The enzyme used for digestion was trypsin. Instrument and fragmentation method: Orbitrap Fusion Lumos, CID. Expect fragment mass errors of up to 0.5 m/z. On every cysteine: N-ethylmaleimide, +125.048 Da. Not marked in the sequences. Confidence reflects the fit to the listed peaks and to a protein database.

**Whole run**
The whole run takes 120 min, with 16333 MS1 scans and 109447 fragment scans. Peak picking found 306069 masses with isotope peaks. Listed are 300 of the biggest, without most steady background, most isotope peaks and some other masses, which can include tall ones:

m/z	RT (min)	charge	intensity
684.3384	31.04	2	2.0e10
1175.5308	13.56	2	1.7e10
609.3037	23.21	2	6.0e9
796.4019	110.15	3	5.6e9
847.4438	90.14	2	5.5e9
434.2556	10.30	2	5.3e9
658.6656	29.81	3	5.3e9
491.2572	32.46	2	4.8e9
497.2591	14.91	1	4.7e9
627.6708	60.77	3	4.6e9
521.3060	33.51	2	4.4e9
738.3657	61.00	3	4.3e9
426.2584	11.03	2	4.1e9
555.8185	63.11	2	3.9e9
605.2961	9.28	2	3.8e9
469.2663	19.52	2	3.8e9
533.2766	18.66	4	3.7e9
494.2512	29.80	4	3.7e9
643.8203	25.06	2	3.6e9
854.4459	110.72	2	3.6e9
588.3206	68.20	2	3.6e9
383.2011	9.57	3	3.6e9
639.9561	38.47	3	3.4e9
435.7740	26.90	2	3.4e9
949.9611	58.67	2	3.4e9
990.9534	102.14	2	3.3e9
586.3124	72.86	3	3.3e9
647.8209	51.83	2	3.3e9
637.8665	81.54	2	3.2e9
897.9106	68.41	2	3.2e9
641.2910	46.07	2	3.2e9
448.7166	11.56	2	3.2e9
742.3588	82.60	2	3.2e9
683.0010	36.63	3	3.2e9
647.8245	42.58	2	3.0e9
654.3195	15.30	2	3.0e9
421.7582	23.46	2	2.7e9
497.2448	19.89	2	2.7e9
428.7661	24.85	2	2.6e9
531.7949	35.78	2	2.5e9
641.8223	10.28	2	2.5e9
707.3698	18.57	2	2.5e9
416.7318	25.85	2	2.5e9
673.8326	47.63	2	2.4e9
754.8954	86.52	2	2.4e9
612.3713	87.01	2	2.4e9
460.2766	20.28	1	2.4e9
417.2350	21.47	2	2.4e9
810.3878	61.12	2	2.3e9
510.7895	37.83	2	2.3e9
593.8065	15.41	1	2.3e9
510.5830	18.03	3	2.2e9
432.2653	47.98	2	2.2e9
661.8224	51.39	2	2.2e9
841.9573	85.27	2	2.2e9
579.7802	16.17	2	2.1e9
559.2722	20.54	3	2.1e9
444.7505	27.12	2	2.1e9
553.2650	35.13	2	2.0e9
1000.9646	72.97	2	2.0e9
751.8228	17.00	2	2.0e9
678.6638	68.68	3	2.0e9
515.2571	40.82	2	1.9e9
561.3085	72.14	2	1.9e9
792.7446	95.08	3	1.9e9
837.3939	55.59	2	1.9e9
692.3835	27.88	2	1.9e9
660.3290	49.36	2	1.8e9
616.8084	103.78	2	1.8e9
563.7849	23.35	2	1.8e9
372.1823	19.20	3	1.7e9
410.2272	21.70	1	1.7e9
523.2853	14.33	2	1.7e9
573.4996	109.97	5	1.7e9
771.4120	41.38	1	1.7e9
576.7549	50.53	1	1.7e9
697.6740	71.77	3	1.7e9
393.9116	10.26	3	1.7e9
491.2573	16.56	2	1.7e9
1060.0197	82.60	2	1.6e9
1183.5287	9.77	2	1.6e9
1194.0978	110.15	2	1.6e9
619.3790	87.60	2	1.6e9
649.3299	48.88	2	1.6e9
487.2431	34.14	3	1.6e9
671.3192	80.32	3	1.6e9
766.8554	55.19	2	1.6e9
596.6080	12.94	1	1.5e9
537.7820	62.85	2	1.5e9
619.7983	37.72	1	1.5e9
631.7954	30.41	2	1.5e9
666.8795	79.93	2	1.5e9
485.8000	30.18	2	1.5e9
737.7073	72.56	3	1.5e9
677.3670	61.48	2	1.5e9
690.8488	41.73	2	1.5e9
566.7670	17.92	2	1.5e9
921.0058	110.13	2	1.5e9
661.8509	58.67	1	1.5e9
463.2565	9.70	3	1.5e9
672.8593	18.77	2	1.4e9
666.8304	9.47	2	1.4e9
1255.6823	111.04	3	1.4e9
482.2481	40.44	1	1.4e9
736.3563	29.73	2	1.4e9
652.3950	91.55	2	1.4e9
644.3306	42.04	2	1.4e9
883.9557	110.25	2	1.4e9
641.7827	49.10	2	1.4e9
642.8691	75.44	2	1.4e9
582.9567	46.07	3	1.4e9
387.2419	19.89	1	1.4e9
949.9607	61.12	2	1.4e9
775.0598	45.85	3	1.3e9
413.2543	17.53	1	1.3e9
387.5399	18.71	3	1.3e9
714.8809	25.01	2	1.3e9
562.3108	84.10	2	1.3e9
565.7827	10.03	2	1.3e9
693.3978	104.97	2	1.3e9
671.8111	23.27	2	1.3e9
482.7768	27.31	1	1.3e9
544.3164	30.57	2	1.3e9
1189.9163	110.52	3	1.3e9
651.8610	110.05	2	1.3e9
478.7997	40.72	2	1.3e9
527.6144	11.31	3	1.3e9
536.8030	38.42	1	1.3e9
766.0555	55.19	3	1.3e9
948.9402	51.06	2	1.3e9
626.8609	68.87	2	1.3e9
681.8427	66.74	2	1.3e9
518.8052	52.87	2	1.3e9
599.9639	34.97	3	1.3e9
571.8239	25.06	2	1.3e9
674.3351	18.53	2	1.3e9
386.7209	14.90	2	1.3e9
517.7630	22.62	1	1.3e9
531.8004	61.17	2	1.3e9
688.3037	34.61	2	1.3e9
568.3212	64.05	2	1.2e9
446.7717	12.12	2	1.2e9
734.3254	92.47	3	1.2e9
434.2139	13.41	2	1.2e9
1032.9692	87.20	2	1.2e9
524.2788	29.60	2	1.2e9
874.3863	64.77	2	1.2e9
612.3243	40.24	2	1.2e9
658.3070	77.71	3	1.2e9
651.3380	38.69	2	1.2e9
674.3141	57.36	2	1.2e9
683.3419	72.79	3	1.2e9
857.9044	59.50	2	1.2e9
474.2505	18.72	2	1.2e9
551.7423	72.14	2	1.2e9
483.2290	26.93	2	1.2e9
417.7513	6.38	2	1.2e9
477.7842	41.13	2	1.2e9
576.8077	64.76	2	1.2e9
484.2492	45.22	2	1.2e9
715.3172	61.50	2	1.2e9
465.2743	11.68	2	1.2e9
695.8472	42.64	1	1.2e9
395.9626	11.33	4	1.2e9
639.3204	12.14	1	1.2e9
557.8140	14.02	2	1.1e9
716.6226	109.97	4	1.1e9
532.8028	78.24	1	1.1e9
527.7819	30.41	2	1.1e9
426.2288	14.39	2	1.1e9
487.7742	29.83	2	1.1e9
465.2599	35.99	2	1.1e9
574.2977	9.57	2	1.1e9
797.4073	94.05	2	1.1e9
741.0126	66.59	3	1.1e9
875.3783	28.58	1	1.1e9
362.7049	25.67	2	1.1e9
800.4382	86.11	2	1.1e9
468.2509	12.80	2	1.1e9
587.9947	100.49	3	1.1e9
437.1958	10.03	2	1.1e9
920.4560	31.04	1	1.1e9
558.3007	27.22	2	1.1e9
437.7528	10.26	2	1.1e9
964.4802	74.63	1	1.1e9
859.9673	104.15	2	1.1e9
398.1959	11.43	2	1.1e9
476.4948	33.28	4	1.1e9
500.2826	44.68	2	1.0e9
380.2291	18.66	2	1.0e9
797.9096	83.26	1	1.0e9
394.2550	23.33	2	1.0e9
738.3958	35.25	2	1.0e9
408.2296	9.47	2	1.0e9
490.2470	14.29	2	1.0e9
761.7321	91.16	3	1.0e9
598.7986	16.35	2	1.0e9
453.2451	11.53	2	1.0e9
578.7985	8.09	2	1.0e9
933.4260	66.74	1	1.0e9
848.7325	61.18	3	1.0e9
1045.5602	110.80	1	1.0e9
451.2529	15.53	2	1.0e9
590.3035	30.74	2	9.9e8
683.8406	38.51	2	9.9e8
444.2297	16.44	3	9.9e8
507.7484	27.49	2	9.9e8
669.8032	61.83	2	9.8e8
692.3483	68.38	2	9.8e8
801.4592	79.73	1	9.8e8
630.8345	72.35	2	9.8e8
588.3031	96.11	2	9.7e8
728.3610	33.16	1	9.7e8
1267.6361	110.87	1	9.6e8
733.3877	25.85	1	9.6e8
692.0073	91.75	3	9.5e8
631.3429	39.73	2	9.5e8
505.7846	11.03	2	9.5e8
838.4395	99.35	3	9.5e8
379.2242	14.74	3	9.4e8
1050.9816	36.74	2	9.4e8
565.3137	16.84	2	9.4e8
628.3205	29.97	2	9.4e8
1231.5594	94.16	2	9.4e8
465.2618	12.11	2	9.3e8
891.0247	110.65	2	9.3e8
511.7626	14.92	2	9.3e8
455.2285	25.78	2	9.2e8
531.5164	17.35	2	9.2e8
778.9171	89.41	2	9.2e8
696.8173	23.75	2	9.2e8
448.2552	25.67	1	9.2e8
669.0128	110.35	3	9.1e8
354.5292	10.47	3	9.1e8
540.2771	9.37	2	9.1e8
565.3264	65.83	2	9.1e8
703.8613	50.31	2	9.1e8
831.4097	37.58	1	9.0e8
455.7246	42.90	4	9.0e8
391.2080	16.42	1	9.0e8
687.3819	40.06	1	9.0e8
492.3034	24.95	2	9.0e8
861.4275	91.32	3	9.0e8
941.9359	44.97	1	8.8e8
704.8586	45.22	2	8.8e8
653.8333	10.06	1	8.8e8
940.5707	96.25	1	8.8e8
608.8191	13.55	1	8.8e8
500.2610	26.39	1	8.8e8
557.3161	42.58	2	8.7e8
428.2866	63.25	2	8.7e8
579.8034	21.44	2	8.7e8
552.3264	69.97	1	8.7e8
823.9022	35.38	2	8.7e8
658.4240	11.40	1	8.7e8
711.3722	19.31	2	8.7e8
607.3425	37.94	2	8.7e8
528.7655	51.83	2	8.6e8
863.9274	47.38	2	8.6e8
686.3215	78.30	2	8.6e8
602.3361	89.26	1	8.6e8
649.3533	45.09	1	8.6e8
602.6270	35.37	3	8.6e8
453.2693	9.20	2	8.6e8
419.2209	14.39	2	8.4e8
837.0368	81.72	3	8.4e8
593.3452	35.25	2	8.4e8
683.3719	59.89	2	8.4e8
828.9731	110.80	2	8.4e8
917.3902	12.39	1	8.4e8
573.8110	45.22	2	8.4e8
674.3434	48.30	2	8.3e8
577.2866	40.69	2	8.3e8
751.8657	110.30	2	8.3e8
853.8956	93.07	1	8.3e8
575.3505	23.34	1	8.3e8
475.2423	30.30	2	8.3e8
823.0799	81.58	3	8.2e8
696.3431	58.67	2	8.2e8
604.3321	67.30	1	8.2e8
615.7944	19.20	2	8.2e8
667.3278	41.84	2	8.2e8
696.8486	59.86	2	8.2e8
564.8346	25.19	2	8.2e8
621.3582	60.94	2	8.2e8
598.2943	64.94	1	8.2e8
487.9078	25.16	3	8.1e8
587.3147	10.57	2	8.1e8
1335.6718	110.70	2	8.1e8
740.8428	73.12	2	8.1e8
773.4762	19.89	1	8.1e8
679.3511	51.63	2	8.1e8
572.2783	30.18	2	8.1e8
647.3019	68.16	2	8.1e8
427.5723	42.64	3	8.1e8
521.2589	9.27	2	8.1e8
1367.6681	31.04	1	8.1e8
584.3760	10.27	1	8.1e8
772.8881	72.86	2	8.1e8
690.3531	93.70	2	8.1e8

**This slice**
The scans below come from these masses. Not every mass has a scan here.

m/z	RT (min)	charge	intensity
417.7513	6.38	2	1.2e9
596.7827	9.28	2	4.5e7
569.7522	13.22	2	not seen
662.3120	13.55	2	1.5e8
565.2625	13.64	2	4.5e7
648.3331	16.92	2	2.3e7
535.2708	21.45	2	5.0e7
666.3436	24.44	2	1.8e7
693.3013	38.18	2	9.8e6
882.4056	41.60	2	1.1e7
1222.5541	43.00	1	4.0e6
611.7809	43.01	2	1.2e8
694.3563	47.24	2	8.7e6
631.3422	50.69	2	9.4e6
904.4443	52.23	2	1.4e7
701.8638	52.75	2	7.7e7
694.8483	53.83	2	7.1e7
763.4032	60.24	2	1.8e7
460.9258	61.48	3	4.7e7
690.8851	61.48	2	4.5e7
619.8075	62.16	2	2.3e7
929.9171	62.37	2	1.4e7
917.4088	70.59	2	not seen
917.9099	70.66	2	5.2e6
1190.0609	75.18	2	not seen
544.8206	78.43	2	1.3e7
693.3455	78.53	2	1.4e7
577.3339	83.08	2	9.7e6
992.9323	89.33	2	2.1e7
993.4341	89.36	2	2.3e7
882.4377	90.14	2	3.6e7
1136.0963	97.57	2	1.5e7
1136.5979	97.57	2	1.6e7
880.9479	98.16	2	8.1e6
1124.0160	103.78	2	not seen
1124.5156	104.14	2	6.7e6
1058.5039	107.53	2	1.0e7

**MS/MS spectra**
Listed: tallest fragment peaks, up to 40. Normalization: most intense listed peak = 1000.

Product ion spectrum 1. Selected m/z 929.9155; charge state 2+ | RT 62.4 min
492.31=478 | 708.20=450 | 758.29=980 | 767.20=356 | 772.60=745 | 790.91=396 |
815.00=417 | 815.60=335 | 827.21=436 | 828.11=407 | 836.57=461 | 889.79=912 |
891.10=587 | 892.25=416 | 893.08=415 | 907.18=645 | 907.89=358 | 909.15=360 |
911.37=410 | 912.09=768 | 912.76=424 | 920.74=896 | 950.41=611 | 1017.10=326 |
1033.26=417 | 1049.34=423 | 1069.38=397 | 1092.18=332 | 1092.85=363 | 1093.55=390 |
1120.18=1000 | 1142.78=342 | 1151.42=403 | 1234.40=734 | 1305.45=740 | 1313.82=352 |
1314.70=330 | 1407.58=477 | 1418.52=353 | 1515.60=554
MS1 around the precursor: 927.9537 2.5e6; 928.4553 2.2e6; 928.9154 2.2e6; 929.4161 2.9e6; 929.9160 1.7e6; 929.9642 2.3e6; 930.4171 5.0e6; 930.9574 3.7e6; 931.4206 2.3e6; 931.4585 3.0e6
Fragment assignments: 1033.26 is y8, 1234.40 is y10 +NS, 1305.45 is y11 +A, 1418.52 is y12 +L, 1515.60 is y13 +P, 758.29 is y13++, 920.74 is precursor-H2O++
Putative peptide: NDNPLANSSNYEVYMK, probability 0.90

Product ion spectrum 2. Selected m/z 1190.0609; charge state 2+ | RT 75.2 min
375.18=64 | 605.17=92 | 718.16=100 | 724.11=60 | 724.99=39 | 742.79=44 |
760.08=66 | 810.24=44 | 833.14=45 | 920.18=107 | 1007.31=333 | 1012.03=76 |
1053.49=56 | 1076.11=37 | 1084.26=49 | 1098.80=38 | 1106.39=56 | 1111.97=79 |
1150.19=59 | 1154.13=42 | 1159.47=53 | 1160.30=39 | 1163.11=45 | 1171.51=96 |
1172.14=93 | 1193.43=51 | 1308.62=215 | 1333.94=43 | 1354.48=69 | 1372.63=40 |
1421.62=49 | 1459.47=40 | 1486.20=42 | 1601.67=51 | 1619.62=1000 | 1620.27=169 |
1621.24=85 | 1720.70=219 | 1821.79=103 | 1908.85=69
Fragment assignments: 375.18 is y3 +EAR, 605.17 is y5 +TE, 718.16 is y6 +L, 833.14 is y7 +D, 920.18 is y8 +S, 1007.31 is y9 +S, 1106.39 is y10 +V, 1193.43 is y11 +S, 1308.62 is y12 +D, 1421.62 is y13 +L, 1619.62 is y15 +PT, 810.24 is y15++, 1720.70 is y16 +T, 1821.79 is y17 +T, 1908.85 is y18 +S, 1012.03 is y19++ +N, 1111.97 is y21++ +AE, 760.08 is b8, 1372.63 is b14, 1459.47 is b15 +S, 1601.67 is y15-H2O, 1053.49 is b11-H2O, 1354.48 is b14-H2O
Putative peptide: GVAENSTTPTLDSVSSDLTEEAR, probability 0.99

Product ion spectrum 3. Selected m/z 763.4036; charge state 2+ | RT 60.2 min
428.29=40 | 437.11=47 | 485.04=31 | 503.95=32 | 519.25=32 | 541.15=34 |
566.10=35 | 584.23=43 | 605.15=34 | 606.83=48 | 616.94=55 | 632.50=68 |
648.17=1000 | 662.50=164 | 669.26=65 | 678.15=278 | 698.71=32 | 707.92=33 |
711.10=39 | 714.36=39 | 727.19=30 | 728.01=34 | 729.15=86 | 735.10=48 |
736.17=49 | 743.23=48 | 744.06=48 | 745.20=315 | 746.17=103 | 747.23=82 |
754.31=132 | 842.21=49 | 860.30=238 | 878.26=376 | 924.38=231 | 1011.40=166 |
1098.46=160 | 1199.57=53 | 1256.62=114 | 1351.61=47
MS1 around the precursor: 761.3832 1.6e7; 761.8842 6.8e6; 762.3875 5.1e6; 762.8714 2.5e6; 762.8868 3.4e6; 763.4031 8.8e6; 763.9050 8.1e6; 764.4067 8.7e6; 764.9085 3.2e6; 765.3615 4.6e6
Fragment assignments: 437.11 is y3 +YVR, 648.17 is y5 +PN, 924.38 is y7 +YL, 1011.40 is y8 +S, 1098.46 is y9 +S, 1199.57 is y10 +T, 1256.62 is y11 +G, 678.15 is y12++ +V, 428.29 is b5, 878.26 is b9, 1351.61 is b13, 743.23 is y6-H2O, 584.23 is b7-H2O, 860.30 is b9-H2O, 754.31 is precursor-H2O++
Putative peptide: VAVGTSSYLPNYVR, probability 0.99

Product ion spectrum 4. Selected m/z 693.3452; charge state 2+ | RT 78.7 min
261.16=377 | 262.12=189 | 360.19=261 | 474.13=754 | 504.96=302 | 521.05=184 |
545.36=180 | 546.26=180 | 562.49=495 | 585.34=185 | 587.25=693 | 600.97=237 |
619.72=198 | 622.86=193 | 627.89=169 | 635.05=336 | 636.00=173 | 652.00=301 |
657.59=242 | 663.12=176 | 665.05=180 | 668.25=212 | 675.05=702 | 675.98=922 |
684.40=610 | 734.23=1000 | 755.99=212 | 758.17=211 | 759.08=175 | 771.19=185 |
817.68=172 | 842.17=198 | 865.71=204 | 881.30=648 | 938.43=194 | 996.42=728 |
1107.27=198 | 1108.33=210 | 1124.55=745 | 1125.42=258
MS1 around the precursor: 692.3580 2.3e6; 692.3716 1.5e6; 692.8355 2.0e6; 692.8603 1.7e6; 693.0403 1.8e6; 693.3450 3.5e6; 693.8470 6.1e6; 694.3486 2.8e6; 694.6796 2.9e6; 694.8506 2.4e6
Fragment assignments: 261.16 is y3 +GGK, 360.19 is y4 +V, 474.13 is y5 +N, 587.25 is y6 +L, 734.23 is y7 +F, 881.30 is y8 +F, 996.42 is y9 +D, 1124.55 is y10 +Q, 562.49 is y10++, 619.72 is y11++ +N, 504.96 is b4, 652.00 is b5 +F, 635.05 is b5-NH3, 1108.33 is b9-NH3, 771.19 is a6, 684.40 is precursor-H2O++, 636.00 is b5-NH3 M+1
Putative peptide: FNQDFFLNVGGK, probability 0.99

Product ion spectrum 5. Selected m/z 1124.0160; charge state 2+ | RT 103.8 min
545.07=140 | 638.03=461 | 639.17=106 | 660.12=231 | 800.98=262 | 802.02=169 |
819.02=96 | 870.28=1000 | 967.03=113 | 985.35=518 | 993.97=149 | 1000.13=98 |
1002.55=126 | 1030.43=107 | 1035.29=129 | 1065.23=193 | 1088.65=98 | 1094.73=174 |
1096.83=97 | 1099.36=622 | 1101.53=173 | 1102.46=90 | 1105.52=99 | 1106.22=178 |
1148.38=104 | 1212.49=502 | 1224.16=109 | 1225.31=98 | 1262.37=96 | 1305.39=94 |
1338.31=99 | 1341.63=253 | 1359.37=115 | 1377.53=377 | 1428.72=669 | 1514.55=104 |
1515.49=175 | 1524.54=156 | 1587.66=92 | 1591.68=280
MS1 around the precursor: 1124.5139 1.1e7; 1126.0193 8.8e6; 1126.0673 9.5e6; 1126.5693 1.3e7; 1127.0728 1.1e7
Fragment assignments: 545.07 is y4, 660.12 is y5 +D, 870.28 is y7 +PI, 985.35 is y8 +D, 1099.36 is y9 +N, 1212.49 is y10 +L, 1341.63 is y11 +E, 1428.72 is y12 +S, 1591.68 is y13 +Y, 819.02 is b6, 1035.29 is b8 +SE, 1148.38 is b9 +L, 1262.37 is b10 +N, 1377.53 is b11 +D, 1587.66 is b13 +PI, 993.97 is y16-H2O++, 638.03 is b5-H2O, 1359.37 is b11-H2O
Putative peptide: ELCNAYSELNDPIDQLER, probability 0.99

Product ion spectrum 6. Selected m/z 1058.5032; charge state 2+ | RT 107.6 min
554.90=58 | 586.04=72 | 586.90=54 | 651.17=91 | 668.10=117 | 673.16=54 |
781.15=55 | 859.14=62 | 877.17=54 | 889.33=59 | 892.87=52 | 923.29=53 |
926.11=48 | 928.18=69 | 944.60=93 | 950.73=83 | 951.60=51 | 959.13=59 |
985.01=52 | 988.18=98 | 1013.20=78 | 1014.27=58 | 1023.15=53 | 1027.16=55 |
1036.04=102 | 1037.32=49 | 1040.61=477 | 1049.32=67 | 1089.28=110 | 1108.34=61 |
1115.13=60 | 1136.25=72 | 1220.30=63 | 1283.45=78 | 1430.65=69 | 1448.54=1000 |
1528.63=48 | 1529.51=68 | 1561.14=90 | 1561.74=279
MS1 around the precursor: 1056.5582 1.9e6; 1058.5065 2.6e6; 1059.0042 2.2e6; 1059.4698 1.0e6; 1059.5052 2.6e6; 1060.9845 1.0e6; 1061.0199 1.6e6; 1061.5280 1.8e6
Fragment assignments: 586.04 is y5, 673.16 is y6 +S, 988.18 is y8 +SC, 1089.28 is y9 +T, 1220.30 is y10 +M, 1448.54 is y12 +PM, 1561.74 is y13 +L, 781.15 is y13++, 859.14 is y15++ +GV, 944.60 is y17++ +NG, 554.90 is b6, 668.10 is b7 +L, 1027.16 is b10 +PMM, 651.17 is b7-NH3, 1049.32 is precursor-H2O++
Putative peptide: VQNGGVLPMMTSCSPGWVK, probability 0.99

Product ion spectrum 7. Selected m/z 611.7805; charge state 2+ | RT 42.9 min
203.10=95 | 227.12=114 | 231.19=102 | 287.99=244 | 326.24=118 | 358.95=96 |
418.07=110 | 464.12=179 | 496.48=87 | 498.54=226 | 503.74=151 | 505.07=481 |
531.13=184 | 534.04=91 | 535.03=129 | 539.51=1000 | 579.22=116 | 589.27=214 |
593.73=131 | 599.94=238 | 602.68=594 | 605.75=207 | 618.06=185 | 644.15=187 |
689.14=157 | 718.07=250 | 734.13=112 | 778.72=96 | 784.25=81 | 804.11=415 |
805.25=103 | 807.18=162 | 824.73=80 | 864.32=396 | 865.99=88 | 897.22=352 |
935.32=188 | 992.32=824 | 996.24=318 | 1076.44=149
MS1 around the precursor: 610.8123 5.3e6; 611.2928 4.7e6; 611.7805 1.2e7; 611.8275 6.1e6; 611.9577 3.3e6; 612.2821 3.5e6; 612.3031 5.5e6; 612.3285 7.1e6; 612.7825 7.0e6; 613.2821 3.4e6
Fragment assignments: 418.07 is y4, 505.07 is y5 +S, 618.06 is y6 +L, 689.14 is y7 +A, 804.11 is y8 +D, 935.32 is y9 +M, 992.32 is y10 +G, 496.48 is y10++, 231.19 is b2 +MV, 287.99 is b3 +G, 534.04 is b5 +MD, 718.07 is b7 +AL, 203.10 is a2, 602.68 is precursor-H2O++
Putative peptide: MVGMDALSAGDR, probability 0.99

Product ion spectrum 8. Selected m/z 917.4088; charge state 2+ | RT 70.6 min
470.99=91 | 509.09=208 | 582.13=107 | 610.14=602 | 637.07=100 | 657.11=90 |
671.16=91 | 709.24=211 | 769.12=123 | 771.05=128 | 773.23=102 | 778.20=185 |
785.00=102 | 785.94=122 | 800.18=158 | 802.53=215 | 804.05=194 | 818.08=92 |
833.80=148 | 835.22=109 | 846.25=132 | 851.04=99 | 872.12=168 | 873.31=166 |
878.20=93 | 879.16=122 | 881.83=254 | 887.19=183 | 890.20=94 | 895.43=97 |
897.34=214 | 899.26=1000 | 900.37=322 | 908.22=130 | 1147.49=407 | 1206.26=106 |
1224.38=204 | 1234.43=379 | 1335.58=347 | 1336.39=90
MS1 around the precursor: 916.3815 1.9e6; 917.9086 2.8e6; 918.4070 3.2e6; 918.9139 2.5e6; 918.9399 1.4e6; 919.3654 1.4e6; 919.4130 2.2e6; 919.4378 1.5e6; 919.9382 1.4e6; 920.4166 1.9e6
Fragment assignments: 509.09 is y4, 610.14 is y5 +T, 709.24 is y6 +V, 1147.49 is y9 +CPL, 1234.43 is y10 +S, 1335.58 is y11 +T, 778.20 is y13++ +GY, 1224.38 is b10, 582.13 is b5-H2O, 470.99 is a4, 887.19 is a7, 908.22 is precursor-H2O++, 1336.39 is y11 M+1
Putative peptide: YDGYTSCPLVTGYNR, probability 0.99

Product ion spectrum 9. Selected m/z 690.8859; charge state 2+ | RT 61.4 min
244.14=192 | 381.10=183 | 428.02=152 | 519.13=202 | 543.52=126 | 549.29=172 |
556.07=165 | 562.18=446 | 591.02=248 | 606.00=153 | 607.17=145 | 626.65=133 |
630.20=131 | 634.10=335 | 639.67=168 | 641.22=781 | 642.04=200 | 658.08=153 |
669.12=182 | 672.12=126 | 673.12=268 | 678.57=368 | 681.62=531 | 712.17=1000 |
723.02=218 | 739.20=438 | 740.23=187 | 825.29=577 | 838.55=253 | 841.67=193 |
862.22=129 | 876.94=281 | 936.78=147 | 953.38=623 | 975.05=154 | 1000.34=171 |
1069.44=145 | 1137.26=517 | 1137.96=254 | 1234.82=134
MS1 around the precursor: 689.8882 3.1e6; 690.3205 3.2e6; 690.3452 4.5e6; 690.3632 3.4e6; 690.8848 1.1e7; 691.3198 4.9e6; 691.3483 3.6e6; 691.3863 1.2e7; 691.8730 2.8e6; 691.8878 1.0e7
Fragment assignments: 244.14 is y2 +PK, 381.10 is y3 +H, 641.22 is y5 +FL, 712.17 is y6 +A, 825.29 is y7 +I, 953.38 is y8 +Q, 562.18 is y10++ +GL, 626.65 is y11++ +E, 428.02 is b5, 556.07 is b6 +Q, 669.12 is b7 +I, 740.23 is b8 +A, 1000.34 is b10 +FL, 681.62 is precursor-H2O++, 642.04 is y5 M+1
Putative peptide: GAEGLQIAFLHPK, probability 0.99

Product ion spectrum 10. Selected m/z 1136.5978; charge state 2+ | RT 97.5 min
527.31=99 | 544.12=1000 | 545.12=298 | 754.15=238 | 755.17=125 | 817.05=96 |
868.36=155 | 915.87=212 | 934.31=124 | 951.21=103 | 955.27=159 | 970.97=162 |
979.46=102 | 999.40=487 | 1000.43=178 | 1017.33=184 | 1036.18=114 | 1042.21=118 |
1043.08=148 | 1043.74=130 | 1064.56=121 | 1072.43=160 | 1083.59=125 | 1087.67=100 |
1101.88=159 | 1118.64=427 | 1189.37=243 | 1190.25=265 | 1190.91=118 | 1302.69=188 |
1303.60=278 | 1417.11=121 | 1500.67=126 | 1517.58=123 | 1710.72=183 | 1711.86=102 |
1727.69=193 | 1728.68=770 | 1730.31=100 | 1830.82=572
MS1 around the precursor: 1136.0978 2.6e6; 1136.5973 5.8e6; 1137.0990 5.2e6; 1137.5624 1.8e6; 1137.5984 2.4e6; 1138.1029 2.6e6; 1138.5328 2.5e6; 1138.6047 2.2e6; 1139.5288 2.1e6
Fragment assignments: 544.12 is y5, 754.15 is y7 +PI, 868.36 is y8 +N, 955.27 is y9 +S, 1042.21 is y10 +S, 1189.37 is y11 +F, 979.46 is y18++, 1036.18 is y19++ +I, 755.17 is b7, 1517.58 is b14, 1727.69 is b16 +PI, 951.21 is b9-H2O, 1500.67 is b14-NH3, 1710.72 is b16-NH3, 545.12 is y5 M+1, 1711.86 is b16-NH3 M+1
Putative peptide: VTIQPTDTIIFSSNPIPGNEK via the M+1 peak, probability 0.98

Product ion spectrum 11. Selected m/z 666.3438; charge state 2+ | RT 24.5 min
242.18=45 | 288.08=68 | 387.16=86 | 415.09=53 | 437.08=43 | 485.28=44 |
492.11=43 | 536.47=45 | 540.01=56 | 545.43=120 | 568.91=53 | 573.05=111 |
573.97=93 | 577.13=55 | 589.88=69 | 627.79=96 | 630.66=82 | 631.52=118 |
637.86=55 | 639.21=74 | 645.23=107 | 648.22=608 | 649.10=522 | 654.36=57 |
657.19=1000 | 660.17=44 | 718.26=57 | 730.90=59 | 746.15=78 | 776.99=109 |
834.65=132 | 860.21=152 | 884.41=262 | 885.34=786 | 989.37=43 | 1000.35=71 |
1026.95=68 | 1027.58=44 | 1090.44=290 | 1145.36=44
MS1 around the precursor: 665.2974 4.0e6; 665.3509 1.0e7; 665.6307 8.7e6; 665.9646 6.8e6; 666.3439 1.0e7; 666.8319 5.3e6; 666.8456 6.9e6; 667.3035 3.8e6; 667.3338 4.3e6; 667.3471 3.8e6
Fragment assignments: 288.08 is y2 +IR, 387.16 is y3 +V, 645.23 is y5 +EE, 746.15 is y6 +T, 860.21 is y7 +N, 989.37 is y8 +E, 1090.44 is y9 +T, 242.18 is b2 +QI, 657.19 is precursor-H2O++
Putative peptide: QITENTEEVIR, probability 0.95

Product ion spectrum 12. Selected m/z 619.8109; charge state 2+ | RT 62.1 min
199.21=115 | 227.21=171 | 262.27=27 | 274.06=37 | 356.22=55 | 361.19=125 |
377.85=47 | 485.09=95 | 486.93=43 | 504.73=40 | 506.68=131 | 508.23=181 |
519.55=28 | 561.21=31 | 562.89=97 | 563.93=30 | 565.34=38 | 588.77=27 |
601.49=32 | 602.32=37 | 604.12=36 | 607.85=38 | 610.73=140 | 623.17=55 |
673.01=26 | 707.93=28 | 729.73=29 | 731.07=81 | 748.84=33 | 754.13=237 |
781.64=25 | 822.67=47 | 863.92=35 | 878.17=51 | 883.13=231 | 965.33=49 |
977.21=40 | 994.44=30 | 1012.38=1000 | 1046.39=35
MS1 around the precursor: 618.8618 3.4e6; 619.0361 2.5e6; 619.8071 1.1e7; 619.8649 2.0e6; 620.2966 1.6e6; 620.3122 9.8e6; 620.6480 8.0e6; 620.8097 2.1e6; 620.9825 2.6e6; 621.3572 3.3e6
Fragment assignments: 274.06 is y2 +VR, 361.19 is y3 +S, 508.23 is y4 +F, 623.17 is y5 +D, 754.13 is y6 +M, 377.85 is y6++, 883.13 is y7 +E, 1012.38 is y8 +E, 506.68 is y8++, 227.21 is b2 +II, 356.22 is b3 +E, 485.09 is b4 +E, 731.07 is b6 +MD, 878.17 is b7 +F, 965.33 is b8 +S, 994.44 is y8-H2O, 1046.39 is b9-H2O, 199.21 is a2, 610.73 is precursor-H2O++
Putative peptide: IIEEMDFSVR, probability 0.90

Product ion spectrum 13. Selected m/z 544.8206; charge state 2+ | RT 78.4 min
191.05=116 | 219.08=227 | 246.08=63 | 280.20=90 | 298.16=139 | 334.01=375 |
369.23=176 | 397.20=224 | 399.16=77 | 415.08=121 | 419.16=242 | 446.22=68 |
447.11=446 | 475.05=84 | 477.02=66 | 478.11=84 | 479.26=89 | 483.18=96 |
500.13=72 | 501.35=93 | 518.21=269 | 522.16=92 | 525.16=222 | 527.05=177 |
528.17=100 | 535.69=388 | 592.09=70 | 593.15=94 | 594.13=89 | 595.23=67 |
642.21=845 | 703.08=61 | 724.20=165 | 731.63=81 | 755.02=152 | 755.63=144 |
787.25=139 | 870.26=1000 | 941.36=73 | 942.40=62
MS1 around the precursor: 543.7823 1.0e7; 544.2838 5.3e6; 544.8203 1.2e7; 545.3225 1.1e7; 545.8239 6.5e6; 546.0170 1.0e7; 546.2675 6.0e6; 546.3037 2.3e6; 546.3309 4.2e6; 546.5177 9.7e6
Fragment assignments: 246.08 is y2 +VK, 446.22 is y4 +SI, 642.21 is y6 +VP, 755.63 is y7 +L, 870.26 is y8 +D, 941.36 is y9 +A, 219.08 is b2 +FA, 334.01 is b3 +D, 447.11 is b4 +L, 525.16 is y5-H2O, 191.05 is a2, 419.16 is a4, 518.21 is a5, 535.69 is precursor-H2O++
Putative peptide: FADLVPSIVK, probability 0.99

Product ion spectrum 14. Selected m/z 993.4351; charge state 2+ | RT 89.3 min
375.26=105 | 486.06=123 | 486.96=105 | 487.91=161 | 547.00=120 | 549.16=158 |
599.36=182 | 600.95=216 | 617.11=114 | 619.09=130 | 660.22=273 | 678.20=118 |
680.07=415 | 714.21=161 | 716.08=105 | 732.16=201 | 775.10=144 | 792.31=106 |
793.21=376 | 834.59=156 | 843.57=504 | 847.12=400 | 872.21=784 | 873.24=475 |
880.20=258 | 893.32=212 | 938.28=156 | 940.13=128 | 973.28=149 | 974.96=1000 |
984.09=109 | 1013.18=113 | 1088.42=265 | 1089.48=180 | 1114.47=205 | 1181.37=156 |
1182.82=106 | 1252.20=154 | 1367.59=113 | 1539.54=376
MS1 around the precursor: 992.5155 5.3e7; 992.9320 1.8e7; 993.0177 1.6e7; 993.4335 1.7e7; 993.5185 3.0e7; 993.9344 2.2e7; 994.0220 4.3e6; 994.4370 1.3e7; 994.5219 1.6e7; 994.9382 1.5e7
Fragment assignments: 660.22 is y5, 775.10 is y6 +D, 872.21 is y7 +P, 973.28 is y8 +T, 1088.42 is y9 +D, 843.57 is y14++, 619.09 is b6, 486.06 is b5-H2O, 716.08 is b7-H2O, 984.09 is precursor-H2O++, 873.24 is y7 M+1, 1089.48 is y9 M+1
Putative peptide: LSVFGDDYDTPDGSCIR via the M+1 peak, probability 0.99

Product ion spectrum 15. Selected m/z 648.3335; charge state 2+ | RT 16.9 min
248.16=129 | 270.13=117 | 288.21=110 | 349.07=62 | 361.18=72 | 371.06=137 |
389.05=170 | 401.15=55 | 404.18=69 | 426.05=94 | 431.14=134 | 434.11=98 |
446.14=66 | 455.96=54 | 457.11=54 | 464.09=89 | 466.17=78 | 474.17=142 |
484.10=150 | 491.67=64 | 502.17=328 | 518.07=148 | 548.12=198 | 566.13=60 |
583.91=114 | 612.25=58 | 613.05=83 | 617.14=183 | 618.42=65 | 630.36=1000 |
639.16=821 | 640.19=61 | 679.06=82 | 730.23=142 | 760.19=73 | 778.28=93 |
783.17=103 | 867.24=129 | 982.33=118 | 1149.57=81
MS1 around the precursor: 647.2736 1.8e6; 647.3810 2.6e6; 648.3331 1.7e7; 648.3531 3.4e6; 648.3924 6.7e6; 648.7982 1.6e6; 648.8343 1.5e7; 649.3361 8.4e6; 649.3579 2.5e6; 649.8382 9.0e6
Fragment assignments: 518.07 is y5, 617.14 is y6 +V, 730.23 is y7 +L, 867.24 is y8 +H, 434.11 is y8++, 982.33 is y9 +D, 491.67 is y9++, 583.91 is y11++ +AI, 566.13 is b5, 679.06 is b6 +L, 778.28 is b7 +V, 548.12 is b5-H2O, 760.19 is b7-H2O, 401.15 is a4, 639.16 is precursor-H2O++
Putative peptide: EAIDHLVANGEK, probability 0.99

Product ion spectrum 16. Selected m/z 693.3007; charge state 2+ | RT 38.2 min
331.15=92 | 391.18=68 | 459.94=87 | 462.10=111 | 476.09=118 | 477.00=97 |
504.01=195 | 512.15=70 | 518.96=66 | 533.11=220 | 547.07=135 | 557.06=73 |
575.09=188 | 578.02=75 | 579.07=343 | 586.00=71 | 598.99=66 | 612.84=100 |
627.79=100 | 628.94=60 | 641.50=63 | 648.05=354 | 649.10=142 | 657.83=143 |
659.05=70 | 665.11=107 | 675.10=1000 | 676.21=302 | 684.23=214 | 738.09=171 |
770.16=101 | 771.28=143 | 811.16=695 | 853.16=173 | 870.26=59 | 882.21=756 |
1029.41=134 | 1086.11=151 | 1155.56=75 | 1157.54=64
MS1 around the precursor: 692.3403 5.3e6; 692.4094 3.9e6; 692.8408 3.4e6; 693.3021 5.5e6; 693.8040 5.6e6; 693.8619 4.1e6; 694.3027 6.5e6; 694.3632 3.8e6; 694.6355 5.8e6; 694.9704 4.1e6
Fragment assignments: 533.11 is y5, 648.05 is y6 +D, 811.16 is y7 +Y, 882.21 is y8 +A, 1029.41 is y9 +F, 1086.11 is y10 +G, 1157.54 is y11 +A, 579.07 is y11++, 504.01 is b5, 575.09 is b6 +A, 738.09 is b7 +Y, 853.16 is b8 +D, 627.79 is y12-H2O++, 557.06 is b6-H2O, 547.07 is a6, 476.09 is y4 or a5, 684.23 is precursor-H2O++, 649.10 is y6 M+1
Putative peptide: LDAGFAYDGDADR, probability 0.99

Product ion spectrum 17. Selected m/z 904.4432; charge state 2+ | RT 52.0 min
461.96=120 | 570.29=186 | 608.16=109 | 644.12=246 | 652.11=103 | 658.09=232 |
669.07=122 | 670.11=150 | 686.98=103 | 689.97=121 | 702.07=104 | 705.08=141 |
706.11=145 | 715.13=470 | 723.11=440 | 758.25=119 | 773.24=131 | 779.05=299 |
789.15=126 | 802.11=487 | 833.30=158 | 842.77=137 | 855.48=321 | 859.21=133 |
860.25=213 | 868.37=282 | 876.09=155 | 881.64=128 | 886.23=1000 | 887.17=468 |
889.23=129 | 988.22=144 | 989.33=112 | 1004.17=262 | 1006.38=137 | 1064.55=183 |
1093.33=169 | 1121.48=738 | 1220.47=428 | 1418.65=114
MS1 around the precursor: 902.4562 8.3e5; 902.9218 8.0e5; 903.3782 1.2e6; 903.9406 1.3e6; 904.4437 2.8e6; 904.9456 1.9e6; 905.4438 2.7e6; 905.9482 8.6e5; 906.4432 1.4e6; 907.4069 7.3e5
Fragment assignments: 461.96 is y4, 658.09 is y6 +PV, 715.13 is y7 +G, 802.11 is y8 +S, 1064.55 is y10 +YV, 1121.48 is y11 +G, 1220.47 is y12 +V, 686.98 is b7, 1006.38 is b10 +GYV, 1093.33 is b11 +S, 570.29 is b6-H2O, 669.07 is b7-H2O, 670.11 is b7-NH3, 889.23 is b9-H2O, 988.22 is b10-H2O
Putative peptide: NSEGTVVGYVSGPVTEGR, probability 0.90

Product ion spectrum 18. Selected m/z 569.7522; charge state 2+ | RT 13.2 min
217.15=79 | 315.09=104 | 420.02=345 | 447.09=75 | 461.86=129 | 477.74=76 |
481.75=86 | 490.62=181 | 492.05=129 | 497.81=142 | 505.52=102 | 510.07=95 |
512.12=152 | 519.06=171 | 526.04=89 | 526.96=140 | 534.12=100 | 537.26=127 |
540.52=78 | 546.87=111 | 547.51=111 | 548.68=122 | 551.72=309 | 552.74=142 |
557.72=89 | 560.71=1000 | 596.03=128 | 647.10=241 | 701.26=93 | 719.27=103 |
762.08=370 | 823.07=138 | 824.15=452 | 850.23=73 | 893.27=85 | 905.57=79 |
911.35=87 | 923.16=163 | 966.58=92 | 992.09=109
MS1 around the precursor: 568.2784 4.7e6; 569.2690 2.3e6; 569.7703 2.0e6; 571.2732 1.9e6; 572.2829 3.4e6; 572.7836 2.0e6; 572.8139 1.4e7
Fragment assignments: 420.02 is y3 +MNR, 519.06 is y4 +V, 647.10 is y5 +Q, 762.08 is y6 +D, 893.27 is y7 +M, 447.09 is y7++, 490.62 is y8++ +S, 492.05 is b5, 719.27 is b7 +QV, 850.23 is b8 +M, 701.26 is b7-H2O, 560.71 is precursor-H2O++
Putative peptide: TGSMDQVMNR, probability 0.99

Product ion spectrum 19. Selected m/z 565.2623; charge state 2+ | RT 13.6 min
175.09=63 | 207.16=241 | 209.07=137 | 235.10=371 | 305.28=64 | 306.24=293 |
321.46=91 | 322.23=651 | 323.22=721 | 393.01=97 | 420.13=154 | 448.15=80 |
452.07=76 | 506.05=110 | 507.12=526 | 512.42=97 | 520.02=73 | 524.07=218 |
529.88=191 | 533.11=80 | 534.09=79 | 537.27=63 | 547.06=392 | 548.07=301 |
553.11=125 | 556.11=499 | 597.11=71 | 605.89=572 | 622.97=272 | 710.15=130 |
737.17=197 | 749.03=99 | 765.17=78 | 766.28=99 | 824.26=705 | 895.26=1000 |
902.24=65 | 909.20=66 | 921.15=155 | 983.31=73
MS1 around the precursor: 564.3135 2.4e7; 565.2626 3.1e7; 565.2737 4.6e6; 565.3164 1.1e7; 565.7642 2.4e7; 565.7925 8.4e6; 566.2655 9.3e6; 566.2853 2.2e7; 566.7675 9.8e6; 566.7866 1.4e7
Fragment assignments: 420.13 is y4, 507.12 is y5 +S, 737.17 is y7 +MV, 824.26 is y8 +S, 895.26 is y9 +A, 448.15 is y9++, 529.88 is y10++ +Y, 235.10 is b2 +AY, 393.01 is b4 +AS, 524.07 is b5 +M, 710.15 is b7 +VS, 983.31 is b10 +SAD, 506.05 is b5-H2O, 556.11 is precursor-H2O++
Putative peptide: AYASMVSSADK, probability 0.99

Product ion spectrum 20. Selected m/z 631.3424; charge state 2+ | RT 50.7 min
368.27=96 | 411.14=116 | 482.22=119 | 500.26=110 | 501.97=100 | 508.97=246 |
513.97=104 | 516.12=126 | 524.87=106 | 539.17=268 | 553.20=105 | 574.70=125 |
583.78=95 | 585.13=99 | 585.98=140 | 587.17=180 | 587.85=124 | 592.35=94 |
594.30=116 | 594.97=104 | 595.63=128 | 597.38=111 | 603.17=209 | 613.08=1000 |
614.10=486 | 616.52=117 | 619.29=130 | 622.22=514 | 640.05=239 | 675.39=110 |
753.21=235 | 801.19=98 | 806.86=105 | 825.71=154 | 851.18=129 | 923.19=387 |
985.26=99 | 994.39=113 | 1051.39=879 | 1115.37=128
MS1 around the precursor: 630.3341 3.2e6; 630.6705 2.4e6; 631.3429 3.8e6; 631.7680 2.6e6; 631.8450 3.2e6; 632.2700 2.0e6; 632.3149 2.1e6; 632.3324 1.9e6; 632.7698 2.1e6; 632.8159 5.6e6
Fragment assignments: 411.14 is y3 +TYK, 640.05 is y5 +ND, 753.21 is y6 +I, 923.19 is y8 +GL, 994.39 is y9 +A, 1051.39 is y10 +G, 851.18 is b9, 1115.37 is b11 +TY, 508.97 is b6 or y4-NH3
Putative peptide: PLGAGLINDTYK, probability 0.99

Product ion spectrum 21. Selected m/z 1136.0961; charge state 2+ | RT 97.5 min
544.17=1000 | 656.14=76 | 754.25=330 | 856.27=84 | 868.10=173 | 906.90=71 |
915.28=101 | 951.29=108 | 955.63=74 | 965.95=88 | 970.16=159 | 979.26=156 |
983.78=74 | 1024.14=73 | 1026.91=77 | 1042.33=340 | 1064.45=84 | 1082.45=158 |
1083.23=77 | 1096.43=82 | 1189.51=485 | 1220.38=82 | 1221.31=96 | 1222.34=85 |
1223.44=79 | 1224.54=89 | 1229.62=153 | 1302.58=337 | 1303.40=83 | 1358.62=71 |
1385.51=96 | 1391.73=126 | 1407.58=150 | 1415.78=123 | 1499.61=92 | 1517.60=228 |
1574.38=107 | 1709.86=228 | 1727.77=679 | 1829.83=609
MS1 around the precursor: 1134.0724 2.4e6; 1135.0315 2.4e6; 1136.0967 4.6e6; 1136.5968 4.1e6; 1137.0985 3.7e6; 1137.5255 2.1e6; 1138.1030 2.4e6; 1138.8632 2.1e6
Fragment assignments: 544.17 is y5, 754.25 is y7 +PI, 1042.33 is y10 +SSN, 1189.51 is y11 +F, 1302.58 is y12 +I, 1415.78 is y13 +I, 1829.83 is y17, 915.28 is y17++, 979.26 is y18++ +Q, 856.27 is b8, 1082.45 is b10 +II, 1229.62 is b11 +F, 1517.60 is b14 +SSN, 1727.77 is b16 +PI, 1026.91 is y19-H2O++, 951.29 is b9-H2O, 1064.45 is b10-H2O, 1709.86 is b16-H2O, 1499.61 is b14-H2O or y14-NH3, 1303.40 is y12 M+1
Putative peptide: VTIQPTDTIIFSSNPIPGNEK, probability 0.99

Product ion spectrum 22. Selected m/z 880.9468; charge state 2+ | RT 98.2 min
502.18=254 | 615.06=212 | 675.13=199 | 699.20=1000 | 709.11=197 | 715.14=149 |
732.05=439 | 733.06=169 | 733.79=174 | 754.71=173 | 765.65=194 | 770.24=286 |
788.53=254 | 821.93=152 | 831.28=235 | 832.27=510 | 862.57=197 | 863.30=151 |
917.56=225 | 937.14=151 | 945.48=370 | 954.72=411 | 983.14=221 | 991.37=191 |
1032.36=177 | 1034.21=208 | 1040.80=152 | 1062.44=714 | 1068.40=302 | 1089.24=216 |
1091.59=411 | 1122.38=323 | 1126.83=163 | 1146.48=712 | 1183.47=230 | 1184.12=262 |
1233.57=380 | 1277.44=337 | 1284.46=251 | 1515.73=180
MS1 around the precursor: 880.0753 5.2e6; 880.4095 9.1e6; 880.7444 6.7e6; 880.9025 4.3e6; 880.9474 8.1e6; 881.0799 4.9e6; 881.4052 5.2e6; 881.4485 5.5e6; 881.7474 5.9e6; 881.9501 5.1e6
Fragment assignments: 699.20 is y6, 770.24 is y7 +A, 917.56 is y8 +F, 1032.36 is y9 +D, 1089.24 is y10 +G, 1146.48 is y11 +G, 1277.44 is y12 +M, 675.13 is y13++ +A, 732.05 is y14++ +D, 615.06 is b6, 991.37 is b10, 1062.44 is b11 +A, 1515.73 is b15
Putative peptide: IAIDAMGGDFAPENIVK, probability 0.99

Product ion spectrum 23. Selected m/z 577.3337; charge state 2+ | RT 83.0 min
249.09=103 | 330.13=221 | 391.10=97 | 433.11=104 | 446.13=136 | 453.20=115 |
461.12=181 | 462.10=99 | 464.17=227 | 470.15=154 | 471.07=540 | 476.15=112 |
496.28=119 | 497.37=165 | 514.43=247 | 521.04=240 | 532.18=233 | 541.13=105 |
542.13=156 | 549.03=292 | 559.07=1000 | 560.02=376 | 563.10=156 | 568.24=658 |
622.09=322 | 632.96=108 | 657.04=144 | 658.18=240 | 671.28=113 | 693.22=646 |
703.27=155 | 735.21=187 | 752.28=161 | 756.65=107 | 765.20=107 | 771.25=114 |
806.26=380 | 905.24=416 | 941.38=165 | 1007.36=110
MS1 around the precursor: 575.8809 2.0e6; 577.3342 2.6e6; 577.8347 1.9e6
Fragment assignments: 464.17 is y4, 521.04 is y5 +G, 622.09 is y6 +T, 693.22 is y7 +A, 806.26 is y8 +L, 905.24 is y9 +V, 453.20 is y9++, 249.09 is b2 +FT, 461.12 is b4 +VL, 532.18 is b5 +A, 1007.36 is b10, 446.13 is y4-H2O, 330.13 is b3-H2O, 433.11 is a4, 568.24 is precursor-H2O++
Putative peptide: FTVLATGFGIK, probability 0.99

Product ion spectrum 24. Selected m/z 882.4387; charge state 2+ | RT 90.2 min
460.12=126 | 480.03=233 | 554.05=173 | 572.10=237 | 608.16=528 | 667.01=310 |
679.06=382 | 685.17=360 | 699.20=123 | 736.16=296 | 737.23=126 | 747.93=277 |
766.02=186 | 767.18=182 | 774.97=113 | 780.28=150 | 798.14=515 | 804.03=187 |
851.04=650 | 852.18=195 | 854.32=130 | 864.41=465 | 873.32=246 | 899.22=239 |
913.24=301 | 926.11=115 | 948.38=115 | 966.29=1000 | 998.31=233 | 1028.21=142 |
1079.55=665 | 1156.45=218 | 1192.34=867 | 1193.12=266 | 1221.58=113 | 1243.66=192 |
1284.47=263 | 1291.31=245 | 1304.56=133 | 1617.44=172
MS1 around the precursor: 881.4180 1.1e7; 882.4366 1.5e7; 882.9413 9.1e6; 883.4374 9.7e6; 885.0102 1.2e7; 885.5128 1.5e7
Fragment assignments: 480.03 is y4, 608.16 is y6 +GA, 679.06 is y7 +A, 736.16 is y8 +G, 851.04 is y9 +N(+0.98), 966.29 is y10 +D, 1079.55 is y11 +L, 1192.34 is y12 +L, 1291.31 is y13 +V, 572.10 is b5, 685.17 is b6 +L, 798.14 is b7 +L, 913.24 is b8 +D, 1028.21 is b9 +N(+0.98), 1156.45 is b11 +GA, 1284.47 is b13 +GA, 1617.44 is b16 +DAF, 554.05 is b5-H2O, 667.01 is b6-H2O, 780.28 is b7-H2O, 873.32 is precursor-H2O++, 737.23 is y8 M+1, 852.18 is y9 M+1
Putative peptide: TEELVLLDN(+0.98)GAGADAFK, probability 0.95

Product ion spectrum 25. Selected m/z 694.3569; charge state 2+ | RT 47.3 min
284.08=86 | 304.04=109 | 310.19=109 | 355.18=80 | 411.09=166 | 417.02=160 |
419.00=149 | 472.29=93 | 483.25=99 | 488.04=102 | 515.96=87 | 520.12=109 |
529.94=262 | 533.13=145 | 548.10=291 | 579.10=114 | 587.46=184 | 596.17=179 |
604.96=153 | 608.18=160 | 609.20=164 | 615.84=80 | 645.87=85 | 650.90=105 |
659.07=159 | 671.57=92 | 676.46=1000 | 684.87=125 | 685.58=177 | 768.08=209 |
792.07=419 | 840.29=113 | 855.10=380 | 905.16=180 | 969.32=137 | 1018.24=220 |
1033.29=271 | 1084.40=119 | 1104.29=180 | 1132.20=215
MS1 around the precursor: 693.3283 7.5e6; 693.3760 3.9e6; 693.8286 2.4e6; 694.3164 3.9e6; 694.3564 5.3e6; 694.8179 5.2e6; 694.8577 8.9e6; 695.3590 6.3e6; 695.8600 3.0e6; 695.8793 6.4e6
Fragment assignments: 419.00 is y4, 548.10 is y5 +E, 792.07 is y7 +DE, 905.16 is y8 +L, 1033.29 is y9 +Q, 1104.29 is y10 +A, 609.20 is y11++ +L, 284.08 is b3 +GLL, 355.18 is b4 +A, 483.25 is b5 +Q, 596.17 is b6 +L, 840.29 is b8 +DE, 969.32 is b9 +E, 659.07 is y6-H2O, 579.10 is b6-NH3
Putative peptide: GLLAQLDEEGNTK, probability 0.99

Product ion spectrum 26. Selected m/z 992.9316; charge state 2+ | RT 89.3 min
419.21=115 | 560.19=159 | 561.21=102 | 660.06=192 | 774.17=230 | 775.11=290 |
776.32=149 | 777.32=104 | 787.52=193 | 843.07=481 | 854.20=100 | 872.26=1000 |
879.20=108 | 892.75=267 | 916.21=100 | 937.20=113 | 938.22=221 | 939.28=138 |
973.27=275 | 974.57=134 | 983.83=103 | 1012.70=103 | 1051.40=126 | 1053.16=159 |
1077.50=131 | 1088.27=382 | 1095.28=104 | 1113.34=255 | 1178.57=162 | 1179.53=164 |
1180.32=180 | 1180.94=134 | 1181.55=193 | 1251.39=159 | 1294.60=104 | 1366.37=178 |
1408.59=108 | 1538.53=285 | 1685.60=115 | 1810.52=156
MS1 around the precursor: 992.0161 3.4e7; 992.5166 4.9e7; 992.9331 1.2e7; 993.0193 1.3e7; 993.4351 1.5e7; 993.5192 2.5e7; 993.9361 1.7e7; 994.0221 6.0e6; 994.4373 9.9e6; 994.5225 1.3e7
Fragment assignments: 660.06 is y5, 775.11 is y6 +D, 872.26 is y7 +P, 973.27 is y8 +T, 1088.27 is y9 +D, 1251.39 is y10 +Y, 1366.37 is y11 +D, 1538.53 is y13 +GD, 1685.60 is y14 +F, 843.07 is y14++, 892.75 is y15++ +V, 1113.34 is b10, 1810.52 is b16, 854.20 is y7-H2O, 879.20 is b8-H2O, 1095.28 is b10-H2O, 983.83 is precursor-H2O++
Putative peptide: LSVFGDDYDTPDGSCIR, probability 0.99

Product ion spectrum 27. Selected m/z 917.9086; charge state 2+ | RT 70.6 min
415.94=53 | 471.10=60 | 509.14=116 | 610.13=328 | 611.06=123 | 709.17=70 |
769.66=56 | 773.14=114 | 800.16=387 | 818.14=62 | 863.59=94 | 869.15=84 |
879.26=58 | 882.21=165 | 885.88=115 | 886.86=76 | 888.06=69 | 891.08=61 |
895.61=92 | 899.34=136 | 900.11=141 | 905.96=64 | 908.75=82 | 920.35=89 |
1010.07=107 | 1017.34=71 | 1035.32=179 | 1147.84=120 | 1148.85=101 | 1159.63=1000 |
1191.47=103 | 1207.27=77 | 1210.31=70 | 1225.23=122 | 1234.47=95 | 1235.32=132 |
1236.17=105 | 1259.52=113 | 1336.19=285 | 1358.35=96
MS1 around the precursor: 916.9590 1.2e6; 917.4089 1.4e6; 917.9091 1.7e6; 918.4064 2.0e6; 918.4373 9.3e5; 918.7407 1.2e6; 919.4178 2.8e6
Fragment assignments: 509.14 is y4, 610.13 is y5 +T, 709.17 is y6 +V, 1234.47 is y10, 471.10 is a4, 611.06 is y5 M+1
Putative peptide: YDGYTSCPLVTGYNR via the M+1 peak, probability 0.80 or something unlisted, probability 0.20

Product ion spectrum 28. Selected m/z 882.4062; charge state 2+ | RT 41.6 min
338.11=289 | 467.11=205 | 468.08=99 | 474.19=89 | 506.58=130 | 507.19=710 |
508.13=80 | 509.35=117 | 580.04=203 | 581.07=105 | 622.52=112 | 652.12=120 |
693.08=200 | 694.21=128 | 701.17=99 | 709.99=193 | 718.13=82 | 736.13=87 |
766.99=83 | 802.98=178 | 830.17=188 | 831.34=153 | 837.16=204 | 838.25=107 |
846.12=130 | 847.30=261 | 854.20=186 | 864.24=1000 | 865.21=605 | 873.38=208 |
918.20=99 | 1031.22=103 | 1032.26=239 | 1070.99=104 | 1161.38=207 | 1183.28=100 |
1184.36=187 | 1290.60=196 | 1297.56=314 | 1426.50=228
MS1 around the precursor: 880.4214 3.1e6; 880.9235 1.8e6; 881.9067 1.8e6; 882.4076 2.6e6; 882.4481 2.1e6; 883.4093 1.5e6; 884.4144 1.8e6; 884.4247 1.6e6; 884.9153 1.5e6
Fragment assignments: 338.11 is y2 +YR, 467.11 is y3 +E, 580.04 is y4 +I, 693.08 is y5 +L, 830.17 is y6 +H, 1031.22 is y8 +NS, 709.99 is y11++ +EEE, 802.98 is y12++ +W, 474.19 is b4, 846.12 is b7 +EEN, 1183.28 is b10 +SHL, 507.19 is y8-H2O++
Putative peptide: TGWEEENSHLIEYR via the M+1 peak, probability 0.90 or TGWEEEN(+0.98)SHLIEYR, probability 0.10

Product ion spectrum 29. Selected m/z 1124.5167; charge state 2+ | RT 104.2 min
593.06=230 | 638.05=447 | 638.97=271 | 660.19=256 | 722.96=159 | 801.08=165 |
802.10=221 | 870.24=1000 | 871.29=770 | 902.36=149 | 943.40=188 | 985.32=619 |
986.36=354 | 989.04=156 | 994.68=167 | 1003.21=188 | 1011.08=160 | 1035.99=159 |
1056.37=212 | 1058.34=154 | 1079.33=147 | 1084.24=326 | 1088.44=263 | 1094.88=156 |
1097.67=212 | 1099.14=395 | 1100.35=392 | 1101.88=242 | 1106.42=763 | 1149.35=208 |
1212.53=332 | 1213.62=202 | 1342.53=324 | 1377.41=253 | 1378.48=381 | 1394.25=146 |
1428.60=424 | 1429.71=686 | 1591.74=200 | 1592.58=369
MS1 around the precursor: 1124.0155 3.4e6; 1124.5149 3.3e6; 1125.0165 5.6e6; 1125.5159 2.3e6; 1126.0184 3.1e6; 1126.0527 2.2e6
Fragment assignments: 660.19 is y5, 870.24 is y7 +PI, 985.32 is y8 +D, 1212.53 is y10 +LN, 1428.60 is y12 +SE, 1591.74 is y13 +Y, 1377.41 is b11, 638.05 is b5-H2O, 801.08 is b6-H2O, 802.10 is b6-NH3, 986.36 is y8 M+1, 1213.62 is y10 M+1
Putative peptide: ELCNAYSELNDPIDQLER via the M+1 peak, probability 0.85 or something unlisted, probability 0.15

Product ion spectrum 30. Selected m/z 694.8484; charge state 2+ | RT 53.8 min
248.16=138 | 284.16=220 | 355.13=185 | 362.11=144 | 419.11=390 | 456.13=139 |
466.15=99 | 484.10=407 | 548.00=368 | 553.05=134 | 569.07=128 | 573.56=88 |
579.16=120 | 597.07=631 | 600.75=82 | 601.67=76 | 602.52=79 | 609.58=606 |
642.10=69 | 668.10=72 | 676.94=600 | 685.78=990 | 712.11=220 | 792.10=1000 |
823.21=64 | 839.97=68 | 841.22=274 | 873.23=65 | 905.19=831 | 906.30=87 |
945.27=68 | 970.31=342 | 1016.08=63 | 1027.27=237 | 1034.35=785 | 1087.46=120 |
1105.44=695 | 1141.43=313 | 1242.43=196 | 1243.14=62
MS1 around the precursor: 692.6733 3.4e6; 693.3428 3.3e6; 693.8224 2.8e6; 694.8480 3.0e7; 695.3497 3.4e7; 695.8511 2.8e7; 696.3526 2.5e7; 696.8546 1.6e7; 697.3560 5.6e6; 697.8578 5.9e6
Relative to scan 25, the neutral mass is about 0.98 Da heavier. Recurring here: that scan's b3, b4, y4, y5, y7, y8 and y11++.
Fragment assignments: 248.16 is y2 +TK, 362.11 is y3 +N, 419.11 is y4 +G, 548.00 is y5 +E, 676.94 is y6 +E, 792.10 is y7 +D, 905.19 is y8 +L, 1034.35 is y9 +Q(+0.98), 1105.44 is y10 +A, 553.05 is y10++, 609.58 is y11++ +L, 284.16 is b3 +GLL, 355.13 is b4 +A, 484.10 is b5 +Q(+0.98), 597.07 is b6 +L, 712.11 is b7 +D, 841.22 is b8 +E, 970.31 is b9 +E, 1027.27 is b10 +G, 1141.43 is b11 +N, 1242.43 is b12 +T, 1087.46 is y10-H2O, 600.75 is y11-H2O++, 466.15 is b5-H2O, 579.16 is b6-H2O, 823.21 is b8-H2O, 456.13 is a5, 685.78 is precursor-H2O++, 906.30 is y8 M+1
Putative peptide: GLLAQ(+0.98)LDEEGNTK, probability 0.99

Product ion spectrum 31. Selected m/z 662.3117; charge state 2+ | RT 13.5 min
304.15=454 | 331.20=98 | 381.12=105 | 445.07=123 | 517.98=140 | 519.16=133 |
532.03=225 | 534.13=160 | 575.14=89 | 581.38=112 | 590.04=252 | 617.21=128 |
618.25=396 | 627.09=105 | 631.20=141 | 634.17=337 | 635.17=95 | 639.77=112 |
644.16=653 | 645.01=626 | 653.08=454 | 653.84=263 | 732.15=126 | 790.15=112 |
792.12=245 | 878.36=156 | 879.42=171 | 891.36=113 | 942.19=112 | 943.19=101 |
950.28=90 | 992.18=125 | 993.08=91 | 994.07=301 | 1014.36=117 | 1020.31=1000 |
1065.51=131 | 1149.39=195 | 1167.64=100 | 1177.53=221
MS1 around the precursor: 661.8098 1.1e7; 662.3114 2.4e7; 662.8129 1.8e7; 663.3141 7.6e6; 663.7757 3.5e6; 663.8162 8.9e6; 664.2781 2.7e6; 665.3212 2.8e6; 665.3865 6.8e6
Fragment assignments: 381.12 is y3 +AYK, 517.98 is y4 +H, 617.21 is y5 +V, 878.36 is y7 +FN, 618.25 is y11++, 445.07 is b5, 942.19 is b9, 575.14 is b6-NH3, 653.08 is precursor-H2O++
Putative peptide: SGNADFNVHAYK via the M+1 peak, probability 0.90 or SGNADFN(+0.98)VHAYK, probability 0.05

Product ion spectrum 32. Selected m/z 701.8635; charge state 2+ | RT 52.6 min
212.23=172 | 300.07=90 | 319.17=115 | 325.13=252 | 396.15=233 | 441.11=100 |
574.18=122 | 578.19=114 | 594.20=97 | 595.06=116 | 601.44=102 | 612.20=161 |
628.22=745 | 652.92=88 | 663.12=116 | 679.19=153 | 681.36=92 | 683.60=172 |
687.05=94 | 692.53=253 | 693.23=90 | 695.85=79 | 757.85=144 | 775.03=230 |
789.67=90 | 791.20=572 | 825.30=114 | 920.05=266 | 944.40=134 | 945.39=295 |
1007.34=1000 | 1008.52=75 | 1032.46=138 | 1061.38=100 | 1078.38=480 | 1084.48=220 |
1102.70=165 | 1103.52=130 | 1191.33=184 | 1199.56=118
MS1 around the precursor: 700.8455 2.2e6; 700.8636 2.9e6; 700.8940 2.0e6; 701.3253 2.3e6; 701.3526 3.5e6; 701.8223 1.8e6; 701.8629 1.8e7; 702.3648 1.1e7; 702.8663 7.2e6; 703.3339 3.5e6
Fragment assignments: 319.17 is y3 +DGK, 628.22 is y6 +PLV, 791.20 is y7 +Y, 1007.34 is y9 +SE, 1078.38 is y10 +A, 1191.33 is y11 +L, 325.13 is b3 +PNL, 396.15 is b4 +A, 612.20 is b6 +SE, 775.03 is b7 +Y, 1084.48 is b10 +PLV, 1199.56 is b11 +D, 1061.38 is y10-NH3, 594.20 is b6-H2O, 595.06 is b6-NH3, 692.53 is precursor-H2O++, 1008.52 is y9 M+1
Putative peptide: PNLASEYPLVDGK, probability 0.99

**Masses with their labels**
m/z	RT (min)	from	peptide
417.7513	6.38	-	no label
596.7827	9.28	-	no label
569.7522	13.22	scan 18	TGSMDQVMNR
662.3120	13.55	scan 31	SGNADFNVHAYK via the M+1 peak
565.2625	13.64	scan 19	AYASMVSSADK
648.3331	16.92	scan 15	EAIDHLVANGEK
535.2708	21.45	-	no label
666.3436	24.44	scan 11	QITENTEEVIR
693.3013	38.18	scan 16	LDAGFAYDGDADR
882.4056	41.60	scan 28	TGWEEENSHLIEYR via the M+1 peak
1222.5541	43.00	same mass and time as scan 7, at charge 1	MVGMDALSAGDR
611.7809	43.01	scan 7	MVGMDALSAGDR
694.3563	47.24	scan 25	GLLAQLDEEGNTK
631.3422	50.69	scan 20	PLGAGLINDTYK
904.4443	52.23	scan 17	NSEGTVVGYVSGPVTEGR
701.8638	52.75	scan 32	PNLASEYPLVDGK
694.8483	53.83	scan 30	GLLAQ(+0.98)LDEEGNTK
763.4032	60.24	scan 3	VAVGTSSYLPNYVR
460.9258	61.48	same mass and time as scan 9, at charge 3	GAEGLQIAFLHPK
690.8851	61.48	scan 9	GAEGLQIAFLHPK
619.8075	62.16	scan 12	IIEEMDFSVR
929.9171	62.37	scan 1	NDNPLANSSNYEVYMK
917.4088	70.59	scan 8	YDGYTSCPLVTGYNR
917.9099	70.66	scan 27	YDGYTSCPLVTGYNR via the M+1 peak (uncertain)
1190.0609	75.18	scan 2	GVAENSTTPTLDSVSSDLTEEAR
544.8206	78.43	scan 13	FADLVPSIVK
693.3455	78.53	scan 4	FNQDFFLNVGGK
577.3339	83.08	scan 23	FTVLATGFGIK
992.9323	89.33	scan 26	LSVFGDDYDTPDGSCIR
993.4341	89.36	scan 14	LSVFGDDYDTPDGSCIR via the M+1 peak
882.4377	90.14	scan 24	TEELVLLDN(+0.98)GAGADAFK
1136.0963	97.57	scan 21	VTIQPTDTIIFSSNPIPGNEK
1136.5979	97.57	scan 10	VTIQPTDTIIFSSNPIPGNEK via the M+1 peak
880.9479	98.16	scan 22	IAIDAMGGDFAPENIVK
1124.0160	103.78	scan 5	ELCNAYSELNDPIDQLER
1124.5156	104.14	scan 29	ELCNAYSELNDPIDQLER via the M+1 peak
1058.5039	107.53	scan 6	VQNGGVLPMMTSCSPGWVK